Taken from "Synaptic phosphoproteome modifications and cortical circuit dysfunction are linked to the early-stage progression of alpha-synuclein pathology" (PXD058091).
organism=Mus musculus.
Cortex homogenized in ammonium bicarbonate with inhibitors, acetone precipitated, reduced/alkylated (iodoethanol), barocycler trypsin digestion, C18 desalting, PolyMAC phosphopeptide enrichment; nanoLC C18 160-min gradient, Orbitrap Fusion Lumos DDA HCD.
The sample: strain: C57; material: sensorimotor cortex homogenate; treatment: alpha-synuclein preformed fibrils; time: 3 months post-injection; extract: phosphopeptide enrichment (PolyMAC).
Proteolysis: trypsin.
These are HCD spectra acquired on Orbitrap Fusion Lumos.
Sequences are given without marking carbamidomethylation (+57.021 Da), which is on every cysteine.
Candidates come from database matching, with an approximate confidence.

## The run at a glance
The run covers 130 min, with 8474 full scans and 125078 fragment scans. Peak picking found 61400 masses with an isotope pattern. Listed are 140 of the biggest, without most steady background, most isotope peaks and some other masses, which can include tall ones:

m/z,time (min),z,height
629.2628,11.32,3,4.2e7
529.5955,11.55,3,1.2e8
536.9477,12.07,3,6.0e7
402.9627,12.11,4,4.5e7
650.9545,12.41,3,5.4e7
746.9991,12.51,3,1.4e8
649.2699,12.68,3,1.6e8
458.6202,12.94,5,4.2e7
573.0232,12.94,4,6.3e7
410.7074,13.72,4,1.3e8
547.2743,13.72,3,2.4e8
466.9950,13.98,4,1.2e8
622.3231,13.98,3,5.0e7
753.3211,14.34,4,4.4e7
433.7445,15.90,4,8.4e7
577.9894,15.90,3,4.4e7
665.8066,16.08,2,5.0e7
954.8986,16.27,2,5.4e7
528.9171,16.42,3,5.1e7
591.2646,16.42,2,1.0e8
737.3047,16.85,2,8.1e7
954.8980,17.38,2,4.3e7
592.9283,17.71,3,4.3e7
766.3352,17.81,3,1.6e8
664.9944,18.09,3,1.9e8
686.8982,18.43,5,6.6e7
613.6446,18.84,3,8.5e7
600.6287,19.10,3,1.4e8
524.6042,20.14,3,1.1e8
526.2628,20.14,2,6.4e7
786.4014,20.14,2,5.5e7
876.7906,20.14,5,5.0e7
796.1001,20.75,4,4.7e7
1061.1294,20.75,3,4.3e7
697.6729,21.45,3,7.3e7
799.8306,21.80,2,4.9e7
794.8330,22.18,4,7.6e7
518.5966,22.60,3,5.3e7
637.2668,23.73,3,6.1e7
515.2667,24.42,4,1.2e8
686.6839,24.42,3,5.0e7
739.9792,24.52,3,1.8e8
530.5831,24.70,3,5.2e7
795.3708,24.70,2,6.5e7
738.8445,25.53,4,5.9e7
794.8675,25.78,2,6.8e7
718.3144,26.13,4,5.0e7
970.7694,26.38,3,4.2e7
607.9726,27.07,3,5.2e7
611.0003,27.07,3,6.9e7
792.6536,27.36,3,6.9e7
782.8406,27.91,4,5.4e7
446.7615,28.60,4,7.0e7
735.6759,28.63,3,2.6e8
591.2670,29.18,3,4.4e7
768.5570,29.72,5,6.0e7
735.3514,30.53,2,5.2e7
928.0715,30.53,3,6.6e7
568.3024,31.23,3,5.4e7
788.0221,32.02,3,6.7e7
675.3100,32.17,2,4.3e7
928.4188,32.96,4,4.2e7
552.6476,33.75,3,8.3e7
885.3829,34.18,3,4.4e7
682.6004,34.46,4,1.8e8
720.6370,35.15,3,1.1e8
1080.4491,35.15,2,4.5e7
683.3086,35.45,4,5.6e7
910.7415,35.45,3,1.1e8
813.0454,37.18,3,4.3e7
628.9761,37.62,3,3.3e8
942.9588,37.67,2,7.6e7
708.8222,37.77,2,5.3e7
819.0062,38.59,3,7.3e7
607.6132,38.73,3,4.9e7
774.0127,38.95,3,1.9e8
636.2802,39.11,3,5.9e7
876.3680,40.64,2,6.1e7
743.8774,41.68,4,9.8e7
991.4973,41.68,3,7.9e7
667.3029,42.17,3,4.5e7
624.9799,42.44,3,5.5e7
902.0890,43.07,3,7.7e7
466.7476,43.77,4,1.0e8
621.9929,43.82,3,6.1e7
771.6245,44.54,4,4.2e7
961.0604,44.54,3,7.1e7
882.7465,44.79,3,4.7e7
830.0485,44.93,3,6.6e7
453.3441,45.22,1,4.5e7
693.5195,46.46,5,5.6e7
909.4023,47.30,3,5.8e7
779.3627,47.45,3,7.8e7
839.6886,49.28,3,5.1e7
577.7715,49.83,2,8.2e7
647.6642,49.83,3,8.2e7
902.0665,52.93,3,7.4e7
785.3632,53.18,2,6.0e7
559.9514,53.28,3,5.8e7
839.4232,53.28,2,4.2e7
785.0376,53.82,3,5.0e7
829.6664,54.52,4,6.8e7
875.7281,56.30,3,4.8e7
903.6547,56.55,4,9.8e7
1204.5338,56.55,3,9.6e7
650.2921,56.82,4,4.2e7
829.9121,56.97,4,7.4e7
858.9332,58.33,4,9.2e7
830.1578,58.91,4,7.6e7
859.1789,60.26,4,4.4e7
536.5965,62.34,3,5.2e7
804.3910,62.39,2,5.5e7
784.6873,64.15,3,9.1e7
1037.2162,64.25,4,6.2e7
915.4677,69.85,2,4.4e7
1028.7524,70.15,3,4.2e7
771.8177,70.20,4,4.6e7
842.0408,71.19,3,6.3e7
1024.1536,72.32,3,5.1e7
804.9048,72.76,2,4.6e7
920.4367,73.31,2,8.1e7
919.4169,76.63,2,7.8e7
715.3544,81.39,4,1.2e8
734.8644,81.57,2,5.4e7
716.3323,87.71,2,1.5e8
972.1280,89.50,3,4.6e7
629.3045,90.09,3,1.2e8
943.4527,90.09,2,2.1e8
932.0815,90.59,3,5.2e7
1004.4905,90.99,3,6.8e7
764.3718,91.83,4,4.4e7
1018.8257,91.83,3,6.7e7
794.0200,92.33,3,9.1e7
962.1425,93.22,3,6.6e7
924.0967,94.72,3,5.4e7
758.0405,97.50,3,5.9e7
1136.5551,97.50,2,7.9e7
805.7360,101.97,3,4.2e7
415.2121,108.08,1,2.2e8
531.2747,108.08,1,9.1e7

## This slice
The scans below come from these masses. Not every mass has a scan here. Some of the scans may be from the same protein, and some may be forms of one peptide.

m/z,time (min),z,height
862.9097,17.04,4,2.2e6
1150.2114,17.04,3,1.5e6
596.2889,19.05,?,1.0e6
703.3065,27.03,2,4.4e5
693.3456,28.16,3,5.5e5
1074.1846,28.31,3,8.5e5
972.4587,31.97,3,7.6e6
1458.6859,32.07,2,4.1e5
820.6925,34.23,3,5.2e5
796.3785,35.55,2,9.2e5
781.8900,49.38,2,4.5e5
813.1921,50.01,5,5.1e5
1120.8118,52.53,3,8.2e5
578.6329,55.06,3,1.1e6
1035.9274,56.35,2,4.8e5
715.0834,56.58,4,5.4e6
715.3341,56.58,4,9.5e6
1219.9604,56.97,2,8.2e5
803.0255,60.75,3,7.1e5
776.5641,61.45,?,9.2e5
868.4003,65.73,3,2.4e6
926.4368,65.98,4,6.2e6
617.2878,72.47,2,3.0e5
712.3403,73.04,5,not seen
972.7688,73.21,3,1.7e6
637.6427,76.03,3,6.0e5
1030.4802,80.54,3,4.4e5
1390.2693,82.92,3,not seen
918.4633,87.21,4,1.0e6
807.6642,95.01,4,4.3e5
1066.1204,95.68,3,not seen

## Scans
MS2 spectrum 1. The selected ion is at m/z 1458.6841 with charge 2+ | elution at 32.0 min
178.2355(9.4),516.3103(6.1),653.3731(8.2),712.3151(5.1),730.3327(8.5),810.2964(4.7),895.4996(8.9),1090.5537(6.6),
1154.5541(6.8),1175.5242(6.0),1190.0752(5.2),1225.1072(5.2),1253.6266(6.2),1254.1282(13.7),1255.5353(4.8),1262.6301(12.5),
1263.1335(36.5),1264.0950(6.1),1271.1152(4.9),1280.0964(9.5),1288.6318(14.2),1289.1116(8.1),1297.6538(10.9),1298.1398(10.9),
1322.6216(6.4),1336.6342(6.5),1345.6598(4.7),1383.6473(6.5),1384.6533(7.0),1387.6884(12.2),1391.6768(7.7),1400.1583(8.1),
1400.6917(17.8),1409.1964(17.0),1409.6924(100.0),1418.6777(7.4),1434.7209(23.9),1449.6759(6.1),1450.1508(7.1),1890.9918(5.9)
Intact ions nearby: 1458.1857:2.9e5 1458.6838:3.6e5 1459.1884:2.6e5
Candidate: S[+79.9663]HSPTHTPTPETKPPTEDELHQQIK with an M+1 precursor (low, 60%); SHS[+79.9663]PTHTPTPETKPPTEDELHQQIK with an M+1 precursor (very low, 25%); other (very low, 15%)
Peak identities under the best match:
mz,ion
516.31,y4
653.37,y5
730.33,b7-H3PO4
810.30,b7-H2O
895.50,y7
1253.63,y22-H2O++
1254.13,y22-NH3++
1262.63,y22++
1263.13,y22++ isotope
1409.20,parent-H3PO4++
1409.69,parent-H3PO4++ isotope
1434.72,y12
1449.68,parent-NH3++

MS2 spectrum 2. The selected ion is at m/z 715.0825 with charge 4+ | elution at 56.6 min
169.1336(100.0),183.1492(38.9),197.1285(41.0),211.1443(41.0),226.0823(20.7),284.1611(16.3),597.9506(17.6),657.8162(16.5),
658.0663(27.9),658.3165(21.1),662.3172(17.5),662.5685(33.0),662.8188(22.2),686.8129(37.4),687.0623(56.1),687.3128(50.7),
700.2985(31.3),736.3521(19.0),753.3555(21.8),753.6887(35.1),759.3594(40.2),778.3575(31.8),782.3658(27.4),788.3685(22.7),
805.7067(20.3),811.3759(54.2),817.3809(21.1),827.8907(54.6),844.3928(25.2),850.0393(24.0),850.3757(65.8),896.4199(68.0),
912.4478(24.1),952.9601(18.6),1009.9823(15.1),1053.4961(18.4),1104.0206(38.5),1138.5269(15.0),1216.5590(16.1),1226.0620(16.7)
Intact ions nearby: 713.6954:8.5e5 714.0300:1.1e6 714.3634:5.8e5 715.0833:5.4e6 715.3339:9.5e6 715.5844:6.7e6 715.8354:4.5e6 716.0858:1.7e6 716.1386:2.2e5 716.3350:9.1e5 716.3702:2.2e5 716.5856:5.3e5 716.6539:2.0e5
Candidate: LPVS[+79.9663]SSTSNLHVDREQDVITCYEK (low, 45%); LPVSSS[+79.9663]TSNLHVDREQDVITCYEK (very low, 25%); LPVSS[+79.9663]STSNLHVDREQDVITCYEK (very low, 20%)
Peak identities under the best match:
mz,ion
183.15,a2
211.14,b2
597.95,y14+++
686.81,y23++++
687.06,y23++++ isotope
687.31,y23++++ 2nd isotope
700.30,y5
736.35,y18+++
753.69,b20+++
778.36,y12++
827.89,y13++
850.04,y21+++
850.38,y21+++ isotope
896.42,y14++
912.45,y7
952.96,y15++
1009.98,y16++
1053.50,y17++
1104.02,y18++

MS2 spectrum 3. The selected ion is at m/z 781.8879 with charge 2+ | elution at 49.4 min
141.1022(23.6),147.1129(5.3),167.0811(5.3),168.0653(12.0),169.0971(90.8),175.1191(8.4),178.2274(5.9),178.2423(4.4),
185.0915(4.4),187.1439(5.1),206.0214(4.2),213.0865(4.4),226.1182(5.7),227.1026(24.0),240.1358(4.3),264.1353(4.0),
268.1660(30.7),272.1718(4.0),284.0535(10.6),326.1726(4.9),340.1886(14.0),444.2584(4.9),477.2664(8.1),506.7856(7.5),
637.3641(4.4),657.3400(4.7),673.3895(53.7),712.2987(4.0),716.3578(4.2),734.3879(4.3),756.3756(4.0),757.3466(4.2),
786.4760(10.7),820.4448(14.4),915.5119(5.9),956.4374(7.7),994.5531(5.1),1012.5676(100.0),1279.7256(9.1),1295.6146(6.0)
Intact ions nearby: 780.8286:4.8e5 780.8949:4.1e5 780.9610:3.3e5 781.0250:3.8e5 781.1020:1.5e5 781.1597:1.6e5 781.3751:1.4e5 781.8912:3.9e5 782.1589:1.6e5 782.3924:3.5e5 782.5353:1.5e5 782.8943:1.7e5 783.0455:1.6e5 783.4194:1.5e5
Candidate: unassigned

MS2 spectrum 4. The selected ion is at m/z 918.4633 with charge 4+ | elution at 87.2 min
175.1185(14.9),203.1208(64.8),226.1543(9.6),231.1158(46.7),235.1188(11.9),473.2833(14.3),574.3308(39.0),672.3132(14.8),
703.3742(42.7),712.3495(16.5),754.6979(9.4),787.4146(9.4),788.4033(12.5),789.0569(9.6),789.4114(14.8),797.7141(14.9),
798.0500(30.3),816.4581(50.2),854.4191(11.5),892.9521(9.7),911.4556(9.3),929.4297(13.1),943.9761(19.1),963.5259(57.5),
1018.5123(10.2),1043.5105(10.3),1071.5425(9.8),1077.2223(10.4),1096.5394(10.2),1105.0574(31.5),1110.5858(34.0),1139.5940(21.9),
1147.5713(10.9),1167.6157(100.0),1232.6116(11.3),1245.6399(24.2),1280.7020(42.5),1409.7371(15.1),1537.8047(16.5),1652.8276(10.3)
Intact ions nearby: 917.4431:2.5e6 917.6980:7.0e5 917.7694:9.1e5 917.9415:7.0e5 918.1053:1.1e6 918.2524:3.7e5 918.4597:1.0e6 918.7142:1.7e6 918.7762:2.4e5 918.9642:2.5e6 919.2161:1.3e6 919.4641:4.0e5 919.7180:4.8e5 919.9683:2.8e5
Candidate: VMLTNIQNRS[+79.9663]PKPGPAPHDQELGFFLETGLQR (high, 85%); VMLT[+79.9663]NIQNRSPKPGPAPHDQELGFFLETGLQR (very low, 10%)
Peak identities under the best match:
mz,ion
175.12,y1
203.12,a2
226.15,internal PK
231.12,b2
235.12,internal PH
473.28,y4
574.33,y5
703.37,y6
754.70,b20+++
797.71,b21+++
798.05,b21+++ isotope
816.46,y7
854.42,b23+++
892.95,b16++
943.98,y16++
963.53,y8
1096.54,y20-NH3++
1105.06,y20++
1110.59,y9
1139.59,b10-H3PO4
1147.57,y30+++
1167.62,y10
1280.70,y11
1409.74,y12
1537.80,y13
1652.83,y14

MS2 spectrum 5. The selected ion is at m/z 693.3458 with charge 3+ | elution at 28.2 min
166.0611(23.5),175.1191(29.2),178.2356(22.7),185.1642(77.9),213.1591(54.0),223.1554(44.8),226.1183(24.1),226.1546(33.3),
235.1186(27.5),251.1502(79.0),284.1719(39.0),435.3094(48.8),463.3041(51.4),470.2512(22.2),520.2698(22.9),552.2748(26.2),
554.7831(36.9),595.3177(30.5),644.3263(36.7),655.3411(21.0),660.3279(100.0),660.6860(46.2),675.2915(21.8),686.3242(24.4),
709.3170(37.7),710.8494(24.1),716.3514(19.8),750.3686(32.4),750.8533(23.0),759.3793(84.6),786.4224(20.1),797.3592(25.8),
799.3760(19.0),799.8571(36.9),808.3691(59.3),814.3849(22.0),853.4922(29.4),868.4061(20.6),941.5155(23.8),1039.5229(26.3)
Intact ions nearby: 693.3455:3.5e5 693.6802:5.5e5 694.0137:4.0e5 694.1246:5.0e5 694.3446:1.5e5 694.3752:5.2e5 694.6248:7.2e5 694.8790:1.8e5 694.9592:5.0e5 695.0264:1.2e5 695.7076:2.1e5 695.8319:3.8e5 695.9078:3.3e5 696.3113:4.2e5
Candidate: VILHPTPNS[+79.9663]PKQSEWHK (very high, 99%)
Peak identities:
mz,ion
185.16,a2
213.16,b2
223.16,internal LH-CO
226.15,internal PK
235.12,internal HP
251.15,internal LH
284.17,y2
435.31,a4
463.30,b4
470.25,y3
520.27,y8++
554.78,y9-H3PO4++
660.33,y11-H3PO4++
660.69,parent-H3PO4+++
686.32,y5
709.32,y11++
710.85,y12-H3PO4++
759.38,y13-H3PO4++
797.36,y6-NH3
799.86,y13-NH3++
808.37,y13++
814.38,y6
941.52,b9-H3PO4
1039.52,y8

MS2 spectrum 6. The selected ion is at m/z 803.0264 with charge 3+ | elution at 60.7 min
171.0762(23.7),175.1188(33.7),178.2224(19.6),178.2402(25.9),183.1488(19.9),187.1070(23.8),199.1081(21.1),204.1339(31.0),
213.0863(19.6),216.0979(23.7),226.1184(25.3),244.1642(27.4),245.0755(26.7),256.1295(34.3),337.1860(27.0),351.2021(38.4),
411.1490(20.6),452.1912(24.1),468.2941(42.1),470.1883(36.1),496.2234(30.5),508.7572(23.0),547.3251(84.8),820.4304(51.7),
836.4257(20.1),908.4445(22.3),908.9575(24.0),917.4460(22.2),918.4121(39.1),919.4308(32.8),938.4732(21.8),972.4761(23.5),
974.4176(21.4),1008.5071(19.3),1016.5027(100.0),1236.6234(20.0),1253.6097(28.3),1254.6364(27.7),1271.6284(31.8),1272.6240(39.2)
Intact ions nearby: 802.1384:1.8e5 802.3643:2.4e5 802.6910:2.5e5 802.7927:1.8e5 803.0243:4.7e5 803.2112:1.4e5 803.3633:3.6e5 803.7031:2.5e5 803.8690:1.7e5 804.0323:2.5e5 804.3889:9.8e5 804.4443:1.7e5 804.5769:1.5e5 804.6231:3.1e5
Candidate: EDSPLGS[+79.9663]PGSQPGTPDEQPVFGK with an M+1 precursor (low, 40%); EDS[+79.9663]PLGSPGSQPGTPDEQPVFGK with an M+1 precursor (very low, 30%); EDSPLGSPGS[+79.9663]QPGTPDEQPVFGK with an M+1 precursor (very low, 15%); other (very low, 15%)
Peak identities under the best match:
mz,ion
187.11,y2-NH3
204.13,y2
245.08,b2
256.13,internal PGT
351.20,y3
411.15,b4-H2O
470.19,internal PDEQ
508.76,y9++
547.33,y5
1016.50,y9
1253.61,y12-H2O
1271.63,y12
1272.62,y12 isotope

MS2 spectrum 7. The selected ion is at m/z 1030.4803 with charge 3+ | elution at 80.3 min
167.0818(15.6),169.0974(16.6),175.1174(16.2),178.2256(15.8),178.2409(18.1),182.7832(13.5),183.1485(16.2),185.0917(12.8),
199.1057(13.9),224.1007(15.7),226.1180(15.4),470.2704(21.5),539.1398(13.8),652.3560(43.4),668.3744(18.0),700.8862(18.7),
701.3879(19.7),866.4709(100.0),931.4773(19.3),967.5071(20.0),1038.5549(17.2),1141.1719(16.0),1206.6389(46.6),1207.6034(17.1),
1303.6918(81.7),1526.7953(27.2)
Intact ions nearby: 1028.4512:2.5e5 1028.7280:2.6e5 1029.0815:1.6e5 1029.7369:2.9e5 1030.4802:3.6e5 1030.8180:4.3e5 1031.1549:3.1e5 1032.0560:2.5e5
Candidate: GAFDMSGVGGSLAESVGS[+79.9663]PPPAATPTPTPPTR (moderate, 65%); GAFDMS[+79.9663]GVGGSLAESVGSPPPAATPTPTPPTR (very low, 10%); GAFDMSGVGGSLAES[+79.9663]VGSPPPAATPTPTPPTR (very low, 5%); GAFDMSGVGGS[+79.9663]LAESVGSPPPAATPTPTPPTR (very low, 5%)
Peak identities under the best match:
mz,ion
169.10,internal PA
175.12,y1
199.11,internal TP
470.27,y4
652.36,y13++
668.37,y6
700.89,y14++
701.39,y14++ isotope
866.47,y8
967.51,y9
1038.55,y10
1206.64,y12
1303.69,y13
1526.80,y16-H3PO4

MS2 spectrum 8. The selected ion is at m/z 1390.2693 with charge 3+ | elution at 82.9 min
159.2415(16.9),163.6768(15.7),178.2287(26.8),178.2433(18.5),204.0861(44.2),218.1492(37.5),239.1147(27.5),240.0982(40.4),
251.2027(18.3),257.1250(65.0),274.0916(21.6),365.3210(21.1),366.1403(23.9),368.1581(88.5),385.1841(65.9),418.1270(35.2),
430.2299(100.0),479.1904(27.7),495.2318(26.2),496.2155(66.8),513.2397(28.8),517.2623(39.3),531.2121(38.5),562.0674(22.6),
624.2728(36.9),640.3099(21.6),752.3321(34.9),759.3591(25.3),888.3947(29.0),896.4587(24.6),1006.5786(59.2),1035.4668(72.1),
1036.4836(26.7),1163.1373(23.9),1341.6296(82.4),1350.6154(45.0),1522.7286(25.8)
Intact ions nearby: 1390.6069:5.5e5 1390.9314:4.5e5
Candidate: QQQQQQQQQQQEQQHS[+79.9663]SFEDELSEVFENQSPDAK (low, 45%); QQQQQQQQQQQEQQHSS[+79.9663]FEDELSEVFENQSPDAK (low, 45%)
Peak identities under the best match:
mz,ion
218.15,y2
239.11,b2-H2O
240.10,b2-NH3
257.13,b2
368.16,b3-NH3
385.18,b3
430.23,y4
495.23,b4-H2O
496.22,b4-NH3
513.24,b4
517.26,y5
624.27,b5-NH3
752.33,b6-NH3
759.36,y7
888.39,y8
1035.47,y9
1350.62,y12

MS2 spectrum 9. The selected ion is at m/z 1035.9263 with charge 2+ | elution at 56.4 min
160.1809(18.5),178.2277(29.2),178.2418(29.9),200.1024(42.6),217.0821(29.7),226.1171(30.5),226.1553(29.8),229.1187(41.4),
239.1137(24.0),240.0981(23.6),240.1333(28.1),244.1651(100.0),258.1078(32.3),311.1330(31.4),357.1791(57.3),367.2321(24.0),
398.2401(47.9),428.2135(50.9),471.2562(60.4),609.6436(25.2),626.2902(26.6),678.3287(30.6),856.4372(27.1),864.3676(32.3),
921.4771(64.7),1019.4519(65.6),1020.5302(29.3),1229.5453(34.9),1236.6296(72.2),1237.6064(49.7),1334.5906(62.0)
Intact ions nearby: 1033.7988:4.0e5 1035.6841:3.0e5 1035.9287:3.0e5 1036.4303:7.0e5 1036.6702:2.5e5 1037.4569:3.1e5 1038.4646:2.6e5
Candidate: VEQALSEVAS[+79.9663]S[+79.9663]LQSS[+79.9663]APK (very low, 30%); VEQALSEVAS[+79.9663]S[+79.9663]LQS[+79.9663]SAPK (very low, 20%); VEQALS[+79.9663]EVAS[+79.9663]SLQSS[+79.9663]APK (very low, 15%); VEQALS[+79.9663]EVAS[+79.9663]SLQS[+79.9663]SAPK (very low, 10%); other (very low, 25%)
Peak identities under the best match:
mz,ion
226.16,y2-H2O
229.12,b2
244.17,y2
357.18,b3
428.21,b4
471.26,y5-H3PO4
856.44,b8

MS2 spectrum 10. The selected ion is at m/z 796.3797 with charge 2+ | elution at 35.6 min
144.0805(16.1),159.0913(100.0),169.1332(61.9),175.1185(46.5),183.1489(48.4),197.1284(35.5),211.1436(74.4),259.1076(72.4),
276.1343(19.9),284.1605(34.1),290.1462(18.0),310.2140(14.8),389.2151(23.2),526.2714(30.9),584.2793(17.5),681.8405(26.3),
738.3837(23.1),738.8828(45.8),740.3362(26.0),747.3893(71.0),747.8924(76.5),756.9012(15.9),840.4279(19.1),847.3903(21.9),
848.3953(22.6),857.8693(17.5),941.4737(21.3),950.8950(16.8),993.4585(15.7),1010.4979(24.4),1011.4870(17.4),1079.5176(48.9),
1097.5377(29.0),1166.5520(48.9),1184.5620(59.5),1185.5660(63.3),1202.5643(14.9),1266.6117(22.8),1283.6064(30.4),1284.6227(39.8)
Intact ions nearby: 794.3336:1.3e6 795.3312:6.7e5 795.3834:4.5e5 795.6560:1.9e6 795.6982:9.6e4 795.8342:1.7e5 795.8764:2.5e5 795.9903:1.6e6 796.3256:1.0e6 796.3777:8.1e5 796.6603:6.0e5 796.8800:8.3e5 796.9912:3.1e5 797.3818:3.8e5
Candidate: LPVSSS[+79.9663]TSNLHVDR (moderate, 80%); LPVSS[+79.9663]STSNLHVDR (very low, 10%)
Peak identities under the best match:
mz,ion
175.12,y1
183.15,a2
211.14,b2
284.16,internal PVS
290.15,y2
310.21,b3
389.22,y3
526.27,y4
747.39,parent-H3PO4++
747.89,parent-H3PO4++ isotope
840.43,y7
941.47,y8
1010.50,y9-H3PO4
1097.54,y10-H3PO4
1184.56,y11-H3PO4
1185.57,y11-H3PO4 isotope

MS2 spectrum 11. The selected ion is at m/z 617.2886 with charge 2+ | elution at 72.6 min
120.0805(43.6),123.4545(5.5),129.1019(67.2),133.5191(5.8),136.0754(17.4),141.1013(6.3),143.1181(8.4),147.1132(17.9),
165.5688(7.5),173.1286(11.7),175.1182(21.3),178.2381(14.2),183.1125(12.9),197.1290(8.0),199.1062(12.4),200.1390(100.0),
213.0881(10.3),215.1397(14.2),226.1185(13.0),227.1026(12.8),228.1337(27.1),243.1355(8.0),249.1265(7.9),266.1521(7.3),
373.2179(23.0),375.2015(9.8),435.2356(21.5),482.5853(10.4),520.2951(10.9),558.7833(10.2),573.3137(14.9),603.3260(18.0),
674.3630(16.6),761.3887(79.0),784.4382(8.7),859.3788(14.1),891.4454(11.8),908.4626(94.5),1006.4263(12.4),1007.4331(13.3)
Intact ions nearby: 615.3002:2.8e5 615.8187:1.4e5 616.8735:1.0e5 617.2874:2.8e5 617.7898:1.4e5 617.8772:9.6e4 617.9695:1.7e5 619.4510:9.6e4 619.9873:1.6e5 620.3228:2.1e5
Candidate: NLFSAT[+79.9663]FPTR (very high, 98%)
Peak identities:
mz,ion
120.08,immonium F
175.12,y1
199.11,internal PT
200.14,a2
228.13,b2
373.22,y3
375.20,b3
603.33,y5-H3PO4
674.36,y6-H3PO4
761.39,y7-H3PO4
908.46,y8-H3PO4

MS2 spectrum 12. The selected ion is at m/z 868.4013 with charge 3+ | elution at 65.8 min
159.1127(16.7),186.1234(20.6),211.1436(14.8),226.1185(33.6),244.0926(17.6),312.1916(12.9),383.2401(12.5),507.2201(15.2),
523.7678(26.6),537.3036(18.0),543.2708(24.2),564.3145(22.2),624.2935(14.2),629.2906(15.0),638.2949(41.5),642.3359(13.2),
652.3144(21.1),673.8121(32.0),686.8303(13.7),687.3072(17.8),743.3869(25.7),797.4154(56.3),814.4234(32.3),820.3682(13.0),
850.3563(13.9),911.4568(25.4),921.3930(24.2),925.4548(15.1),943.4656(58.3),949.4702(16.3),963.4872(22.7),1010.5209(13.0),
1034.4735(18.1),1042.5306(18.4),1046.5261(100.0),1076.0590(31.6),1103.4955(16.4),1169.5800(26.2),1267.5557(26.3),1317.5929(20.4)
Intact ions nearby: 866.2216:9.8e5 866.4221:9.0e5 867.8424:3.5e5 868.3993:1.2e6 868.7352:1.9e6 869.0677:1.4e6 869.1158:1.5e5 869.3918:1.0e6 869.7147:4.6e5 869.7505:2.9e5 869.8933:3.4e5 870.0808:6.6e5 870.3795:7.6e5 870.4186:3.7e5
Candidate: LPTPQPYPS[+79.9663]PQDCVEATVCHVK (high, 85%); other (very low, 15%)
Peak identities:
mz,ion
211.14,b2
312.19,b3
383.24,y3
537.30,b5
543.27,y4
642.34,y5
743.39,y6
797.42,b7
814.42,y7
925.45,y8-H2O
943.47,y8
963.49,b9-H3PO4
1042.53,y9
1317.59,y11

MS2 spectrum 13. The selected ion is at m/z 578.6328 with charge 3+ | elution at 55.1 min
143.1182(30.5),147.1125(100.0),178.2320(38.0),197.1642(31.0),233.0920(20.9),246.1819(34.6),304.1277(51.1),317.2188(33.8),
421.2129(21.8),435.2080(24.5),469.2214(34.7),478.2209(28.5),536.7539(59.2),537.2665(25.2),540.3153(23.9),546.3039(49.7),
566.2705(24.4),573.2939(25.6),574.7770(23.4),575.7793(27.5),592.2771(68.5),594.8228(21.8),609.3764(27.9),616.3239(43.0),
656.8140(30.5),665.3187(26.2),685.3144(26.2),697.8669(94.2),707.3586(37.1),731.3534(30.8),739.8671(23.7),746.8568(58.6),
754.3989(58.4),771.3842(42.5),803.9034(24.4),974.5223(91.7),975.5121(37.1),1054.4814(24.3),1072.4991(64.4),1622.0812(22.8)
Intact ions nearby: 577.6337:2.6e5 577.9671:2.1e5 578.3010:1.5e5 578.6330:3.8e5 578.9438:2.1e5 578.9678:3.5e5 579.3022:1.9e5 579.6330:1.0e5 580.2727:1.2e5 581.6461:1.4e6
Candidate: KLYSAVPGRS[+79.9663]FMAVK (very high, 99%)
Peak identities:
mz,ion
147.11,y1
246.18,y2
317.22,y3
536.75,y9++
594.82,b11-H3PO4++
656.81,y12-NH3++
665.32,y12++
697.87,y13-H3PO4++
746.86,y13++
754.40,y14-H3PO4++
974.52,y9-H3PO4
1054.48,y9-H2O
1072.50,y9

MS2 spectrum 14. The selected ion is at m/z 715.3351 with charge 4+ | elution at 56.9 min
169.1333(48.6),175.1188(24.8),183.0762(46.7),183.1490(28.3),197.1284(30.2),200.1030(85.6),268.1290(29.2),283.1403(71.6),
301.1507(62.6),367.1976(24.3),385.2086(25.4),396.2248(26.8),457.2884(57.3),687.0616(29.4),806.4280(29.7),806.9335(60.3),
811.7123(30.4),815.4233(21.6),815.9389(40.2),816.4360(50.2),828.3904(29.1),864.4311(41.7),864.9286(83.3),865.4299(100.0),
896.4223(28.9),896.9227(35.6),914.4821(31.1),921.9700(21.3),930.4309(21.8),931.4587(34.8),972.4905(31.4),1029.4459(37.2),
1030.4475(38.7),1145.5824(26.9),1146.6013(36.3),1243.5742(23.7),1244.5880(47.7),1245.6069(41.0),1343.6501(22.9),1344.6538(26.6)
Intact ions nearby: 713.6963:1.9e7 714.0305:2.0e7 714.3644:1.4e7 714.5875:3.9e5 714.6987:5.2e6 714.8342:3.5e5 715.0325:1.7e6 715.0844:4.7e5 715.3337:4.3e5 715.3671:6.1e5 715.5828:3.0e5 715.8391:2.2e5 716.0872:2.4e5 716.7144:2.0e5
Candidate: unassigned

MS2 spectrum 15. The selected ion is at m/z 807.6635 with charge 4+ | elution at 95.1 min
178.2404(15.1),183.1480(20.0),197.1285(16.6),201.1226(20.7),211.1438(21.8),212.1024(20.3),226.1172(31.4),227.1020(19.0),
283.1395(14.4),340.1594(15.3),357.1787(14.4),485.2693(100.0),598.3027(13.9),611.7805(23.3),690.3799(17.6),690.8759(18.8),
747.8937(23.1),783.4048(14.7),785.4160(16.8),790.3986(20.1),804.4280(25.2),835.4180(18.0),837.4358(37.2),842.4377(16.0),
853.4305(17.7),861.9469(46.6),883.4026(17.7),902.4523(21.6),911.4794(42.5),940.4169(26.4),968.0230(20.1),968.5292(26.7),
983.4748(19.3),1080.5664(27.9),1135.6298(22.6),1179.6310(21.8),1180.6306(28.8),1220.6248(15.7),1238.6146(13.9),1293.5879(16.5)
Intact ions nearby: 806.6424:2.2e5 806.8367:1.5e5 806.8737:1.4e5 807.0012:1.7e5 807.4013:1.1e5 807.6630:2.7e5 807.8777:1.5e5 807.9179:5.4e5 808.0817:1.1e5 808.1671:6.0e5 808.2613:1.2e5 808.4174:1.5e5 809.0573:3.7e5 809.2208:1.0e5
Candidate: KT[+79.9663]PESFLGPNAALVDLDSLVSRPGPTPPGSK (moderate, 70%); KTPES[+79.9663]FLGPNAALVDLDSLVSRPGPTPPGSK (very low, 20%)
Peak identities under the best match:
mz,ion
201.12,internal SL
212.10,internal PN
227.10,internal PE
283.14,internal PNA
340.16,internal GPNA
485.27,y5
598.30,b12-H3PO4++
611.78,b11++
690.38,y14++
690.88,y14++ isotope
747.89,y15++
785.42,b7-H3PO4
804.43,y16++
837.44,y9
842.44,b8-H3PO4
853.43,y17-NH3++
861.95,y17++
883.40,b7
911.48,y18++
940.42,b8
968.02,y19++
968.53,y19++ isotope
1080.57,y11
1135.63,y23-H2O++
1179.63,y12
1180.63,y12 isotope
1293.59,b12

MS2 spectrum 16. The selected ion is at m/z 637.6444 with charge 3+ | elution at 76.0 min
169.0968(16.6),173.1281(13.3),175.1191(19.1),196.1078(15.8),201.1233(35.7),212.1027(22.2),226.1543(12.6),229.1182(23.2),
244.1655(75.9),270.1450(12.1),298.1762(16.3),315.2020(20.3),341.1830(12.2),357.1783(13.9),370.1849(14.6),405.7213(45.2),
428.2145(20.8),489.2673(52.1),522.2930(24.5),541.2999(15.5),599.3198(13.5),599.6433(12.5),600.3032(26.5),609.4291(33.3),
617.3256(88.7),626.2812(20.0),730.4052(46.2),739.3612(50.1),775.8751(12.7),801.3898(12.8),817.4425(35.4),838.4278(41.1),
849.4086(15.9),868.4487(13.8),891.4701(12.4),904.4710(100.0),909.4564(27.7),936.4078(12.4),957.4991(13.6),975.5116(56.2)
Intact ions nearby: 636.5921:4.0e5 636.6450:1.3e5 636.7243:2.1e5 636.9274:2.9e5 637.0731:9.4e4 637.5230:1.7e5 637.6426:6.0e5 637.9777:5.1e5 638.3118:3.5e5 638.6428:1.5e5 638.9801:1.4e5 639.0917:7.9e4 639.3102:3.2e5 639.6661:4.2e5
Candidate: VEQALS[+79.9663]EVASSLQSSAPK (very high, 99%)
Peak identities:
mz,ion
169.10,internal AP
201.12,a2
226.15,y2-H2O
229.12,b2
244.17,y2
298.18,y3-NH3
315.20,y3
357.18,b3
428.21,b4
489.27,y5
541.30,b5
599.32,y6-H2O
600.30,y6-NH3
617.33,y6
730.41,y7
739.36,b7-H3PO4
817.44,y8
838.43,b8-H3PO4
904.47,y9
936.41,b8
957.50,y10-H2O
975.51,y10

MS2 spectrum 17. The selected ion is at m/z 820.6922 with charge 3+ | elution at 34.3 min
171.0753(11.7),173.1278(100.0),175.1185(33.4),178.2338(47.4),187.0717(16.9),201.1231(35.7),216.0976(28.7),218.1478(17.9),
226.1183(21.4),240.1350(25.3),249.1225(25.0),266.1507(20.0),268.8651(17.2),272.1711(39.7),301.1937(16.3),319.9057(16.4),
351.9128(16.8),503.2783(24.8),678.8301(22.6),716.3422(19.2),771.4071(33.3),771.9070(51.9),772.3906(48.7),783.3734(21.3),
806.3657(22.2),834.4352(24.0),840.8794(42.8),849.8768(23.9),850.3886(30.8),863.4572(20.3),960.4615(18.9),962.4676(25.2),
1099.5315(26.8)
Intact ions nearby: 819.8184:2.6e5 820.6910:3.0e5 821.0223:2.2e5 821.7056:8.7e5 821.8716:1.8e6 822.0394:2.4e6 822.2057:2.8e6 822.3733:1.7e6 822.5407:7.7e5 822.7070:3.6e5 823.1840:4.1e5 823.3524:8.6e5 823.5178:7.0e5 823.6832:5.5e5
Candidate: SLFTSQSS[+79.9663]GEGEAHQTTESPTAK (moderate, 70%); SLFTSQS[+79.9663]SGEGEAHQTTESPTAK (very low, 15%); other (very low, 15%)
Peak identities under the best match:
mz,ion
173.13,a2
201.12,b2
218.15,y2
503.28,y5
678.83,y13++
716.34,y7-NH3
806.37,y16-H3PO4++
834.44,y8
849.88,y17-H3PO4++
962.47,y9
1099.53,y10

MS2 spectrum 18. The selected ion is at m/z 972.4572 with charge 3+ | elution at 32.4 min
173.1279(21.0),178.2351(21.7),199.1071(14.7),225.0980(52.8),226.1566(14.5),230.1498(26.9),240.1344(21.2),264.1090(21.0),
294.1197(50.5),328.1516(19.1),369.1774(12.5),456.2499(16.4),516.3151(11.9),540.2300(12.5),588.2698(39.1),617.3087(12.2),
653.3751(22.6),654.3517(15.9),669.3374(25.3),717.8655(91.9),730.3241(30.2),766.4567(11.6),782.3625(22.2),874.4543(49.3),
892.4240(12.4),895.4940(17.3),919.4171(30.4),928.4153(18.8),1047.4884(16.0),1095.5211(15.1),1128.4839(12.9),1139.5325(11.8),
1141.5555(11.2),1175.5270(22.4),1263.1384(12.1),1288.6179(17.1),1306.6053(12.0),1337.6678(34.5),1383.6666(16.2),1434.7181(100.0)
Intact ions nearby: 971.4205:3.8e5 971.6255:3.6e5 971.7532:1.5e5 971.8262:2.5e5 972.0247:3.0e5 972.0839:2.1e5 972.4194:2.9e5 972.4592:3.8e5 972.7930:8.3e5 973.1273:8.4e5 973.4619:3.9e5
Candidate: SHS[+79.9663]PTHTPTPETKPPTEDELHQQIK (moderate, 70%); SHSPTHT[+79.9663]PTPETKPPTEDELHQQIK (very low, 10%); other (very low, 20%)
Peak identities under the best match:
mz,ion
199.11,internal PT
225.10,b2
226.16,internal KP
230.15,internal TK
294.12,b3-H3PO4
328.15,internal TPE
516.32,y4
540.23,internal PPTED
653.38,y5
669.34,y11++
717.87,y12++
730.32,b7-H3PO4
766.46,y6
895.49,y7
928.42,b9-H3PO4
1337.67,y11
1383.67,b13-H3PO4
1434.72,y12

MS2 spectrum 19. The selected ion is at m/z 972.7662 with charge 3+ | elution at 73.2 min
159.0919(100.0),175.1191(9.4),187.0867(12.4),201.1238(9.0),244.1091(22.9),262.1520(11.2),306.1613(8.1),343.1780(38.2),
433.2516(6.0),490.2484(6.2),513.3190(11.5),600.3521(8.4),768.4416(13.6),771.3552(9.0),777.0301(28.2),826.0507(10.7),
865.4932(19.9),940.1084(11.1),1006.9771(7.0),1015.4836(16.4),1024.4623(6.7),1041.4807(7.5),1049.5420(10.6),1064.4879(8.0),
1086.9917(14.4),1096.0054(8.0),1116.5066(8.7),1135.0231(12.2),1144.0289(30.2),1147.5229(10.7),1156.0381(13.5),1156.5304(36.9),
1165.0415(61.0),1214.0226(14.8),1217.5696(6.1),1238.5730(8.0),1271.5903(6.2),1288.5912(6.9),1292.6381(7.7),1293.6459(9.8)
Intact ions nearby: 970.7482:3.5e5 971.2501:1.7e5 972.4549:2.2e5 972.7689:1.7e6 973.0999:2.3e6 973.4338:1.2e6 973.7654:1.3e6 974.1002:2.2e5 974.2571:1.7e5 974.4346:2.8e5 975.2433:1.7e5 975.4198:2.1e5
Candidate: VGWFPSDCLEEVANRS[+79.9663]QEGRQESR (moderate, 75%); VGWFPSDCLEEVANRSQEGRQES[+79.9663]R (very low, 10%); VGWFPS[+79.9663]DCLEEVANRSQEGRQESR (very low, 5%)
Peak identities under the best match:
mz,ion
159.09,immonium W
175.12,y1
244.11,internal GW
262.15,y2
343.18,b3
490.25,b4
771.36,b7-H2O
940.11,parent-H3PO4+++
1015.48,y17-H3PO4++
1116.51,y19-H3PO4++
1165.04,y20-H3PO4++
1214.02,y20++
1238.57,y21-H3PO4++

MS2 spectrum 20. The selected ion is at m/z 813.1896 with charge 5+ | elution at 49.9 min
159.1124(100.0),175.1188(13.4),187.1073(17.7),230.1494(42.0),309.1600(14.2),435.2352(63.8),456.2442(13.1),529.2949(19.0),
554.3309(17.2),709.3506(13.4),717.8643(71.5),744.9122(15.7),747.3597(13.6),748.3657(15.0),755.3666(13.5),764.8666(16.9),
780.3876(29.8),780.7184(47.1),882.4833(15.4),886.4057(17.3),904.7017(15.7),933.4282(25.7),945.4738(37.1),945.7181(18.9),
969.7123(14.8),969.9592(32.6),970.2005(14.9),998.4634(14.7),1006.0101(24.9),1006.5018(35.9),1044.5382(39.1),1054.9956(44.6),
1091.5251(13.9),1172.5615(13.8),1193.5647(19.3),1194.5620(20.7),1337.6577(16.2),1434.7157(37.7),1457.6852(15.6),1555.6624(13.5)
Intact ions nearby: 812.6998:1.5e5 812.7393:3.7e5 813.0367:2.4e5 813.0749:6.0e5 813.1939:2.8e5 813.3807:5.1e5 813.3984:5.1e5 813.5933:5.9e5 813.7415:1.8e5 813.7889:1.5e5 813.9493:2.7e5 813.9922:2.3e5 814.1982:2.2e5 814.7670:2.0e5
Candidate: SVYGLQNDIRSHS[+79.9663]PTHTPTPETKPPTEDELHQQIK with an M+1 precursor (very low, 15%); SVYGLQNDIRSHSPTHT[+79.9663]PTPETKPPTEDELHQQIK with an M+1 precursor (very low, 15%); SVY[+79.9663]GLQNDIRSHSPTHTPTPETKPPTEDELHQQIK with an M+1 precursor (very low, 10%); SVYGLQNDIRSHSPT[+79.9663]HTPTPETKPPTEDELHQQIK with an M+1 precursor (very low, 5%); other (low, 55%)
Peak identities under the best match:
mz,ion
159.11,a2
187.11,b2
456.24,internal PETK
709.35,y12-NH3++
717.86,y12++
945.47,y16++
1044.54,y18++
1337.66,y11
1434.72,y12

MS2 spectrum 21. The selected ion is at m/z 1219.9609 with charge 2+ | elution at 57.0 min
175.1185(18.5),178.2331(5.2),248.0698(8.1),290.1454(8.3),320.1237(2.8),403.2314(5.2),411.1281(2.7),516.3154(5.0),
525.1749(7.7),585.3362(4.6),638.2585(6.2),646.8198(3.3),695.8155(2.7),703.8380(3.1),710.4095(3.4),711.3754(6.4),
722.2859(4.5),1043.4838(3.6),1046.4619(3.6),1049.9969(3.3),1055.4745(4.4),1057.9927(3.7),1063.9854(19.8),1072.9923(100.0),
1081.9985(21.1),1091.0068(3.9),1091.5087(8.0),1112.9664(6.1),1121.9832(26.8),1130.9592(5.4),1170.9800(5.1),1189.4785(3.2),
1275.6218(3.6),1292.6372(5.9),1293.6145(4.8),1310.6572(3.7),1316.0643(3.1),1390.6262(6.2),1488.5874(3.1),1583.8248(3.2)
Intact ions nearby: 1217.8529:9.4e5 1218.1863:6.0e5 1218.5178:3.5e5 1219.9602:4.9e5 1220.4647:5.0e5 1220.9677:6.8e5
Candidate: SCYNLTNPSDS[+79.9663]GRGS[+79.9663]S[+79.9663]LLDR (low, 45%); SCYNLTNPS[+79.9663]DSGRGS[+79.9663]S[+79.9663]LLDR (very low, 25%); SCYNLTNPS[+79.9663]DS[+79.9663]GRGSS[+79.9663]LLDR (very low, 15%); other (very low, 15%)
Peak identities under the best match:
mz,ion
175.12,y1
248.07,b2
290.15,y2
403.23,y3
411.13,b3
516.32,y4
525.17,b4
585.34,y5-H3PO4
638.26,b5
722.29,b6-NH3
1189.48,y10-H3PO4
1488.59,y13-H3PO4

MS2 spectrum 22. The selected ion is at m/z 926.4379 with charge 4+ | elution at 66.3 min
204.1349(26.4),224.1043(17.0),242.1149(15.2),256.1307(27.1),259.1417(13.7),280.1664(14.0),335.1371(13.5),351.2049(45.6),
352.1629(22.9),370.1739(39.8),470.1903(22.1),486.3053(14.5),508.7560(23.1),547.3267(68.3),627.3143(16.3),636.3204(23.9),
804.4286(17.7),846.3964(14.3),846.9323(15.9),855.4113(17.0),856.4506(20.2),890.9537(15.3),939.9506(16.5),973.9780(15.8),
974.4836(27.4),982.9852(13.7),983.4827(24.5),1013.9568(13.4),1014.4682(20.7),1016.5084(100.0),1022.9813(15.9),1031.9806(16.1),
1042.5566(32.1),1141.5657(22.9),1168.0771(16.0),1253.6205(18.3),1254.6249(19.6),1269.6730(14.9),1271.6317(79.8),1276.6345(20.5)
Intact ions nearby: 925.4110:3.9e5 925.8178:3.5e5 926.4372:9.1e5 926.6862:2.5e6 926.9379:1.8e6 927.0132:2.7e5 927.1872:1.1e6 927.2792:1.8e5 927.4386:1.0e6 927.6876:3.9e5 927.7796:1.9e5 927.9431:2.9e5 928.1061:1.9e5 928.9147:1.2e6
Candidate: EGS[+79.9663]PLKEESLAREDSPLGSPGSQPGTPDEQPVFGK (very low, 25%); EGSPLKEESLAREDS[+79.9663]PLGSPGSQPGTPDEQPVFGK (very low, 20%); EGSPLKEESLAREDSPLGS[+79.9663]PGSQPGTPDEQPVFGK (very low, 10%); EGSPLKEES[+79.9663]LAREDSPLGSPGSQPGTPDEQPVFGK (very low, 5%); other (low, 40%)
Peak identities under the best match:
mz,ion
204.13,y2
224.10,internal GSP-H2O
242.11,internal GSP
256.13,internal PGT
351.20,y3
370.17,internal PGSQ
470.19,internal PDEQ
508.76,y9++
547.33,y5
627.31,y12-H2O++
636.32,y12++
804.43,y7
855.41,y17-H2O++
982.99,b19-H3PO4++
983.48,b19-H3PO4++ isotope
1016.51,y9
1031.98,b19++
1253.62,y12-H2O
1254.62,y12-H2O isotope
1271.63,y12

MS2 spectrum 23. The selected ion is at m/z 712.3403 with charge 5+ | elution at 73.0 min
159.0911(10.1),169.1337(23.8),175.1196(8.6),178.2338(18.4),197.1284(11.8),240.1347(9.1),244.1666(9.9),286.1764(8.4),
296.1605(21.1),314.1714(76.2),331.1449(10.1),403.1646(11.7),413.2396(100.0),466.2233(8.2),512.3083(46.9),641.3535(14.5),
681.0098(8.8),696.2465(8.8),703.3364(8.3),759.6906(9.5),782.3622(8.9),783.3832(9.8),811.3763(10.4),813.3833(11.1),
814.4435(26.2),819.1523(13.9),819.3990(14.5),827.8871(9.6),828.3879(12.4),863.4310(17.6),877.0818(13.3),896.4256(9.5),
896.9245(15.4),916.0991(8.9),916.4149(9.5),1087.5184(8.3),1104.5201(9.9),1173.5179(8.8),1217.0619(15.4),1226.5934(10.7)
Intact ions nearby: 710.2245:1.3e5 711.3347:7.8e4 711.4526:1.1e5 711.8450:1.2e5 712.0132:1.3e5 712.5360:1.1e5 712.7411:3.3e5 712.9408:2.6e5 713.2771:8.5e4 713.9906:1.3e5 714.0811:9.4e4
Candidate: GLCLEKLPVS[+79.9663]SSTSNLHVDREQDVITCYEK (very low, 15%); GLCLEKLPVSSSTS[+79.9663]NLHVDREQDVITCYEK (very low, 15%); GLCLEKLPVSS[+79.9663]STSNLHVDREQDVITCYEK (very low, 10%); GLCLEKLPVSSS[+79.9663]TSNLHVDREQDVITCYEK (very low, 10%); other (low, 50%)
Peak identities under the best match:
mz,ion
331.14,b3
813.38,y6
814.44,b7
827.89,y13++
828.39,y13++ isotope
896.43,y14++
896.92,y14++ isotope

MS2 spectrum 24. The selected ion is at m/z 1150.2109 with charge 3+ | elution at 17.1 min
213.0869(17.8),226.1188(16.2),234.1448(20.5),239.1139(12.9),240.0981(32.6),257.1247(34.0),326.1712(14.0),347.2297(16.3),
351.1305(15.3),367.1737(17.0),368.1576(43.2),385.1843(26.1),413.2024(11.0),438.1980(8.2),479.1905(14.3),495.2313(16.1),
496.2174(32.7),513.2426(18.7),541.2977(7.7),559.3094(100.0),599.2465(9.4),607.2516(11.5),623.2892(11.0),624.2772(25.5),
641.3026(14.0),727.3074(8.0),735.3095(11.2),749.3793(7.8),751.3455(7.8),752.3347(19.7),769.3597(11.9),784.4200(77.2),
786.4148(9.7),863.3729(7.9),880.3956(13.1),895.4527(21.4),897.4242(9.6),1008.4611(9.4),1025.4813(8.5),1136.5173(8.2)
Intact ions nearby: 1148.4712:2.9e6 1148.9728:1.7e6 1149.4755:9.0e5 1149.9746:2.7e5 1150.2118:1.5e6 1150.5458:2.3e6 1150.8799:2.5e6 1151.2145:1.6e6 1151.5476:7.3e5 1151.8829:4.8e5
Candidate: GSASNAQQQQQQQQQQQQQQQQQPQPDLSK (low, 60%); other (low, 40%)
Peak identities:
mz,ion
234.14,y2
326.17,internal PDL
347.23,y3
385.18,internal QQQ
413.20,internal PDLS
438.20,internal PQPD
513.24,internal QQQQ
541.30,y5-H2O
559.31,y5
599.25,b7-NH3
727.31,b8-NH3
784.42,y7
895.45,y8-NH3

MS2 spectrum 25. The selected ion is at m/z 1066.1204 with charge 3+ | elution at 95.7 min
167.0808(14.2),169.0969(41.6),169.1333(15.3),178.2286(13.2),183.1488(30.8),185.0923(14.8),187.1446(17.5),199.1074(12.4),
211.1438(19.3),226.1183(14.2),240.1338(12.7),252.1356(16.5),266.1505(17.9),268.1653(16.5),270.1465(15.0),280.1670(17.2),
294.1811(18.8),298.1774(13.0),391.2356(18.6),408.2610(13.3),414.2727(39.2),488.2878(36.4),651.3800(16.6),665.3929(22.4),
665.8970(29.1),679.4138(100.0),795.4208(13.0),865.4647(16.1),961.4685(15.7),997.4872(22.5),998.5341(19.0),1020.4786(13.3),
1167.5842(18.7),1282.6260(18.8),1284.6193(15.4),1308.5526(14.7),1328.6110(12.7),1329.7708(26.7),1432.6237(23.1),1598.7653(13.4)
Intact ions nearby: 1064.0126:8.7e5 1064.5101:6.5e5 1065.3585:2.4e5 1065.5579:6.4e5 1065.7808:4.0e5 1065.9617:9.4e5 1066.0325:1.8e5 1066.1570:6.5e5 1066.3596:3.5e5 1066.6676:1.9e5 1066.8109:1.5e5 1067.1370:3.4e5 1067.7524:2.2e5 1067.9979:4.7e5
Candidate: none found

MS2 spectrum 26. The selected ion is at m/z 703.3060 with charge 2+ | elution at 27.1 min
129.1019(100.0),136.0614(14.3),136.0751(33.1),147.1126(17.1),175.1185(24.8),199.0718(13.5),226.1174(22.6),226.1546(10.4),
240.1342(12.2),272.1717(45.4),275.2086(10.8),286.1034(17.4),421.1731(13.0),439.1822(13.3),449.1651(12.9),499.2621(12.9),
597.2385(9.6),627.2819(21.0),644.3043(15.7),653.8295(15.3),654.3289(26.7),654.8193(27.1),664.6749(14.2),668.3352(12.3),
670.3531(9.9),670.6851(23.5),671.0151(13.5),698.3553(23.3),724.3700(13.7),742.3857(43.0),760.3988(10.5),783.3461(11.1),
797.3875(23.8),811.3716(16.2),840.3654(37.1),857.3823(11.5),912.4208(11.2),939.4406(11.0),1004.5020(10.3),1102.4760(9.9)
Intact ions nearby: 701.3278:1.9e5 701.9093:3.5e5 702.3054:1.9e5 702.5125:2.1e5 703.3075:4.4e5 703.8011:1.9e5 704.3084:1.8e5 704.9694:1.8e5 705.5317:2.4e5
Candidate: ESSYVGSVGTS[+79.9663]PR (high, 95%)
Peak identities:
mz,ion
136.08,immonium Y
175.12,y1
199.07,b2-H2O
272.17,y2
286.10,b3-H2O
449.17,b4-H2O
499.26,y5-H3PO4
597.24,y5
742.39,y8-H3PO4
783.35,y7
840.37,y8
939.44,y9
1004.50,y10-H3PO4
1102.48,y10

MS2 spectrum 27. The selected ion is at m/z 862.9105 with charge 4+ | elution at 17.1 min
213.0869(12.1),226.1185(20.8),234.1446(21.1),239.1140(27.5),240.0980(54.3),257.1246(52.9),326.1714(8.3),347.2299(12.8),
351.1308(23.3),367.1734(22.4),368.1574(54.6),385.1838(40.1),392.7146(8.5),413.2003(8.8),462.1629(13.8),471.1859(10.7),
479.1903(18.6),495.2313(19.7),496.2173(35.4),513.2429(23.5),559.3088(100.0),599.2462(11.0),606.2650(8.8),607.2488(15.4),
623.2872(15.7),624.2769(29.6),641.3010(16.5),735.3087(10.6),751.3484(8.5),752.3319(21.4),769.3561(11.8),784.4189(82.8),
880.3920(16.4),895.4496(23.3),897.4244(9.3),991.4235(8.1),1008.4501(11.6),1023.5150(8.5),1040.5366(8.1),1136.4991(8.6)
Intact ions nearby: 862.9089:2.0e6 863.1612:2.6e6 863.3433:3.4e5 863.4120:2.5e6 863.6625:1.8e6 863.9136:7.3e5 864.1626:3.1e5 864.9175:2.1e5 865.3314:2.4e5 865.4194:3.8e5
Candidate: GSASNAQQQQQQQQQQQQQQQQQPQPDLSK (low, 60%); other (low, 40%)
Peak identities:
mz,ion
234.14,y2
326.17,internal PDL
347.23,y3
385.18,internal QQQ
392.71,y7++
413.20,internal PDLS
471.19,b6-NH3
513.24,internal QQQQ
559.31,y5
599.25,b7-NH3
784.42,y7
895.45,y8-NH3
1023.52,y9-NH3
1040.54,y9

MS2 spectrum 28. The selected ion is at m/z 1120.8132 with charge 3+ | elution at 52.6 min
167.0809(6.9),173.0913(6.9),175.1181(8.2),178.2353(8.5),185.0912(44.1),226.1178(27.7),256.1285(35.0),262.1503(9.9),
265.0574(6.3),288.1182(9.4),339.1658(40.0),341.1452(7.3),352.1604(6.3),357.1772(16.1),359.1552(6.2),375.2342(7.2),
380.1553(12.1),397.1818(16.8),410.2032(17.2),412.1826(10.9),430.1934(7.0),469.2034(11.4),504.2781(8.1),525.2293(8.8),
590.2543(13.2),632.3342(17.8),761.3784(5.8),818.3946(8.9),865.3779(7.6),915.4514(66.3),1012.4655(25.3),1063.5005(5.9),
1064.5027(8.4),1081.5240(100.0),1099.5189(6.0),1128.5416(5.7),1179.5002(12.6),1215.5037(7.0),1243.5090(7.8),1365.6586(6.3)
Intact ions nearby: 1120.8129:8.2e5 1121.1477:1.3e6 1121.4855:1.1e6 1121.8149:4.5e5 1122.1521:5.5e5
Candidate: [+42.0106]-AAATADPGAGNPQAGDSSGGDSGGGLPS[+79.9663]PGEQELSR (high, 90%)
Peak identities:
mz,ion
167.08,b2-H2O
173.09,internal AT
175.12,y1
185.09,b2
226.12,internal PQ
256.13,b3
262.15,y2
265.06,internal PS[+79.9663]
288.12,internal TAD
339.17,b4-H2O
341.15,internal ADPG
357.18,b4
359.16,internal ATAD
375.23,y3
397.18,internal GNPQ
410.20,b5-H2O
412.18,internal PGEQ
469.20,internal PQAGD
504.28,y4
525.23,b6-H2O
590.25,y10++
632.33,y5
761.38,y6
818.39,y7
915.45,y8
1081.52,y10-H3PO4
1179.50,y10

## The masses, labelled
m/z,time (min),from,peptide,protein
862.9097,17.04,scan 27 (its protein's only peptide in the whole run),GSASNAQQQQQQQQQQQQQQQQQPQPDLSK (uncertain),"Nr3c1, if the peptide is right (rests on one peptide)"
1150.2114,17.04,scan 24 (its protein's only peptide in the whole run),GSASNAQQQQQQQQQQQQQQQQQPQPDLSK (uncertain),"Nr3c1, if the peptide is right (rests on one peptide)"
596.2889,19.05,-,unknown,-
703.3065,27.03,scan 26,ESSYVGSVGTS[+79.9663]PR,Frmpd3
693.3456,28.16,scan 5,VILHPTPNS[+79.9663]PKQSEWHK,Cadps
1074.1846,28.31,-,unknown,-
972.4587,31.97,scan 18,SHS[+79.9663]PTHTPTPETKPPTEDELHQQIK (uncertain),"Rgs7, if the peptide is right"
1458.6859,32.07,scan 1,S[+79.9663]HSPTHTPTPETKPPTEDELHQQIK with an M+1 precursor (site uncertain),Rgs7
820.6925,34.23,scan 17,SLFTSQSS[+79.9663]GEGEAHQTTESPTAK (site uncertain),Peak1
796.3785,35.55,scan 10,LPVSSS[+79.9663]TSNLHVDR (site uncertain),Ttc7b
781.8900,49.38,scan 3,unknown,-
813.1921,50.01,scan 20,SVYGLQNDIRSHS[+79.9663]PTHTPTPETKPPTEDELHQQIK with an M+1 precursor (only a guess),"Rgs7, if the peptide is right"
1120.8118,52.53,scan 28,[+42.0106]-AAATADPGAGNPQAGDSSGGDSGGGLPS[+79.9663]PGEQELSR,Ranbp10
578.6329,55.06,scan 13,KLYSAVPGRS[+79.9663]FMAVK,Shank1
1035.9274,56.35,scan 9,VEQALSEVAS[+79.9663]S[+79.9663]LQSS[+79.9663]APK (only a guess),"Ttc7b, if the peptide is right"
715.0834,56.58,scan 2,LPVS[+79.9663]SSTSNLHVDREQDVITCYEK (site uncertain),Ttc7b
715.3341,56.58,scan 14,unknown,-
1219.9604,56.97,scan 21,SCYNLTNPSDS[+79.9663]GRGS[+79.9663]S[+79.9663]LLDR (site uncertain),Ttc7b
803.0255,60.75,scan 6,EDSPLGS[+79.9663]PGSQPGTPDEQPVFGK with an M+1 precursor (site uncertain),Ermn
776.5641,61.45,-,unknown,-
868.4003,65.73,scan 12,LPTPQPYPS[+79.9663]PQDCVEATVCHVK,Aifm3
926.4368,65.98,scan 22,EGS[+79.9663]PLKEESLAREDSPLGSPGSQPGTPDEQPVFGK (only a guess),"Ermn, if the peptide is right"
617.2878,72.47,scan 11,NLFSAT[+79.9663]FPTR,Frmpd3
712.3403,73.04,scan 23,GLCLEKLPVS[+79.9663]SSTSNLHVDREQDVITCYEK (only a guess),"Ttc7b, if the peptide is right"
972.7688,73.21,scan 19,VGWFPSDCLEEVANRS[+79.9663]QEGRQESR (site uncertain),Shank1
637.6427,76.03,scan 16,VEQALS[+79.9663]EVASSLQSSAPK,Ttc7b
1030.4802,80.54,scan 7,GAFDMSGVGGSLAESVGS[+79.9663]PPPAATPTPTPPTR (site uncertain),Epn1
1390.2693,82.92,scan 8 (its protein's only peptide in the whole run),QQQQQQQQQQQEQQHS[+79.9663]SFEDELSEVFENQSPDAK (site uncertain),Chga (rests on one peptide)
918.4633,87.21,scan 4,VMLTNIQNRS[+79.9663]PKPGPAPHDQELGFFLETGLQR (site uncertain),Ttc7b
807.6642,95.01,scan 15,KT[+79.9663]PESFLGPNAALVDLDSLVSRPGPTPPGSK (site uncertain),Epn1
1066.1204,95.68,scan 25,unknown,-

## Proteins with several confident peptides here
- Scans 2, 4, 10, 16 and 21: 5 peptides of Tetratricopeptide repeat protein 7B (Ttc7b, E9Q6P5). These scans cover residues 155-178, 193-224, 615-634 and 668-685 of its 843 residues. Scans 9 and 23 may belong here too.
- Scans 7 and 15: 2 peptides of Epsin-1 (Epn1, Q80VP1). These scans cover residues 436-498 of its 575 residues.
- Scans 11 and 26: 2 peptides of Frmpd3 (Frmpd3, A0A3G0YW97). These scans cover residues 502-514 and 1228-1237 of its 1777 residues.
- Scans 13 and 19: 2 peptides of SH3 and multiple ankyrin repeat domains protein 1 (Shank1, D3YZU1). These scans cover residues 549-563 and 600-623 of its 2167 residues.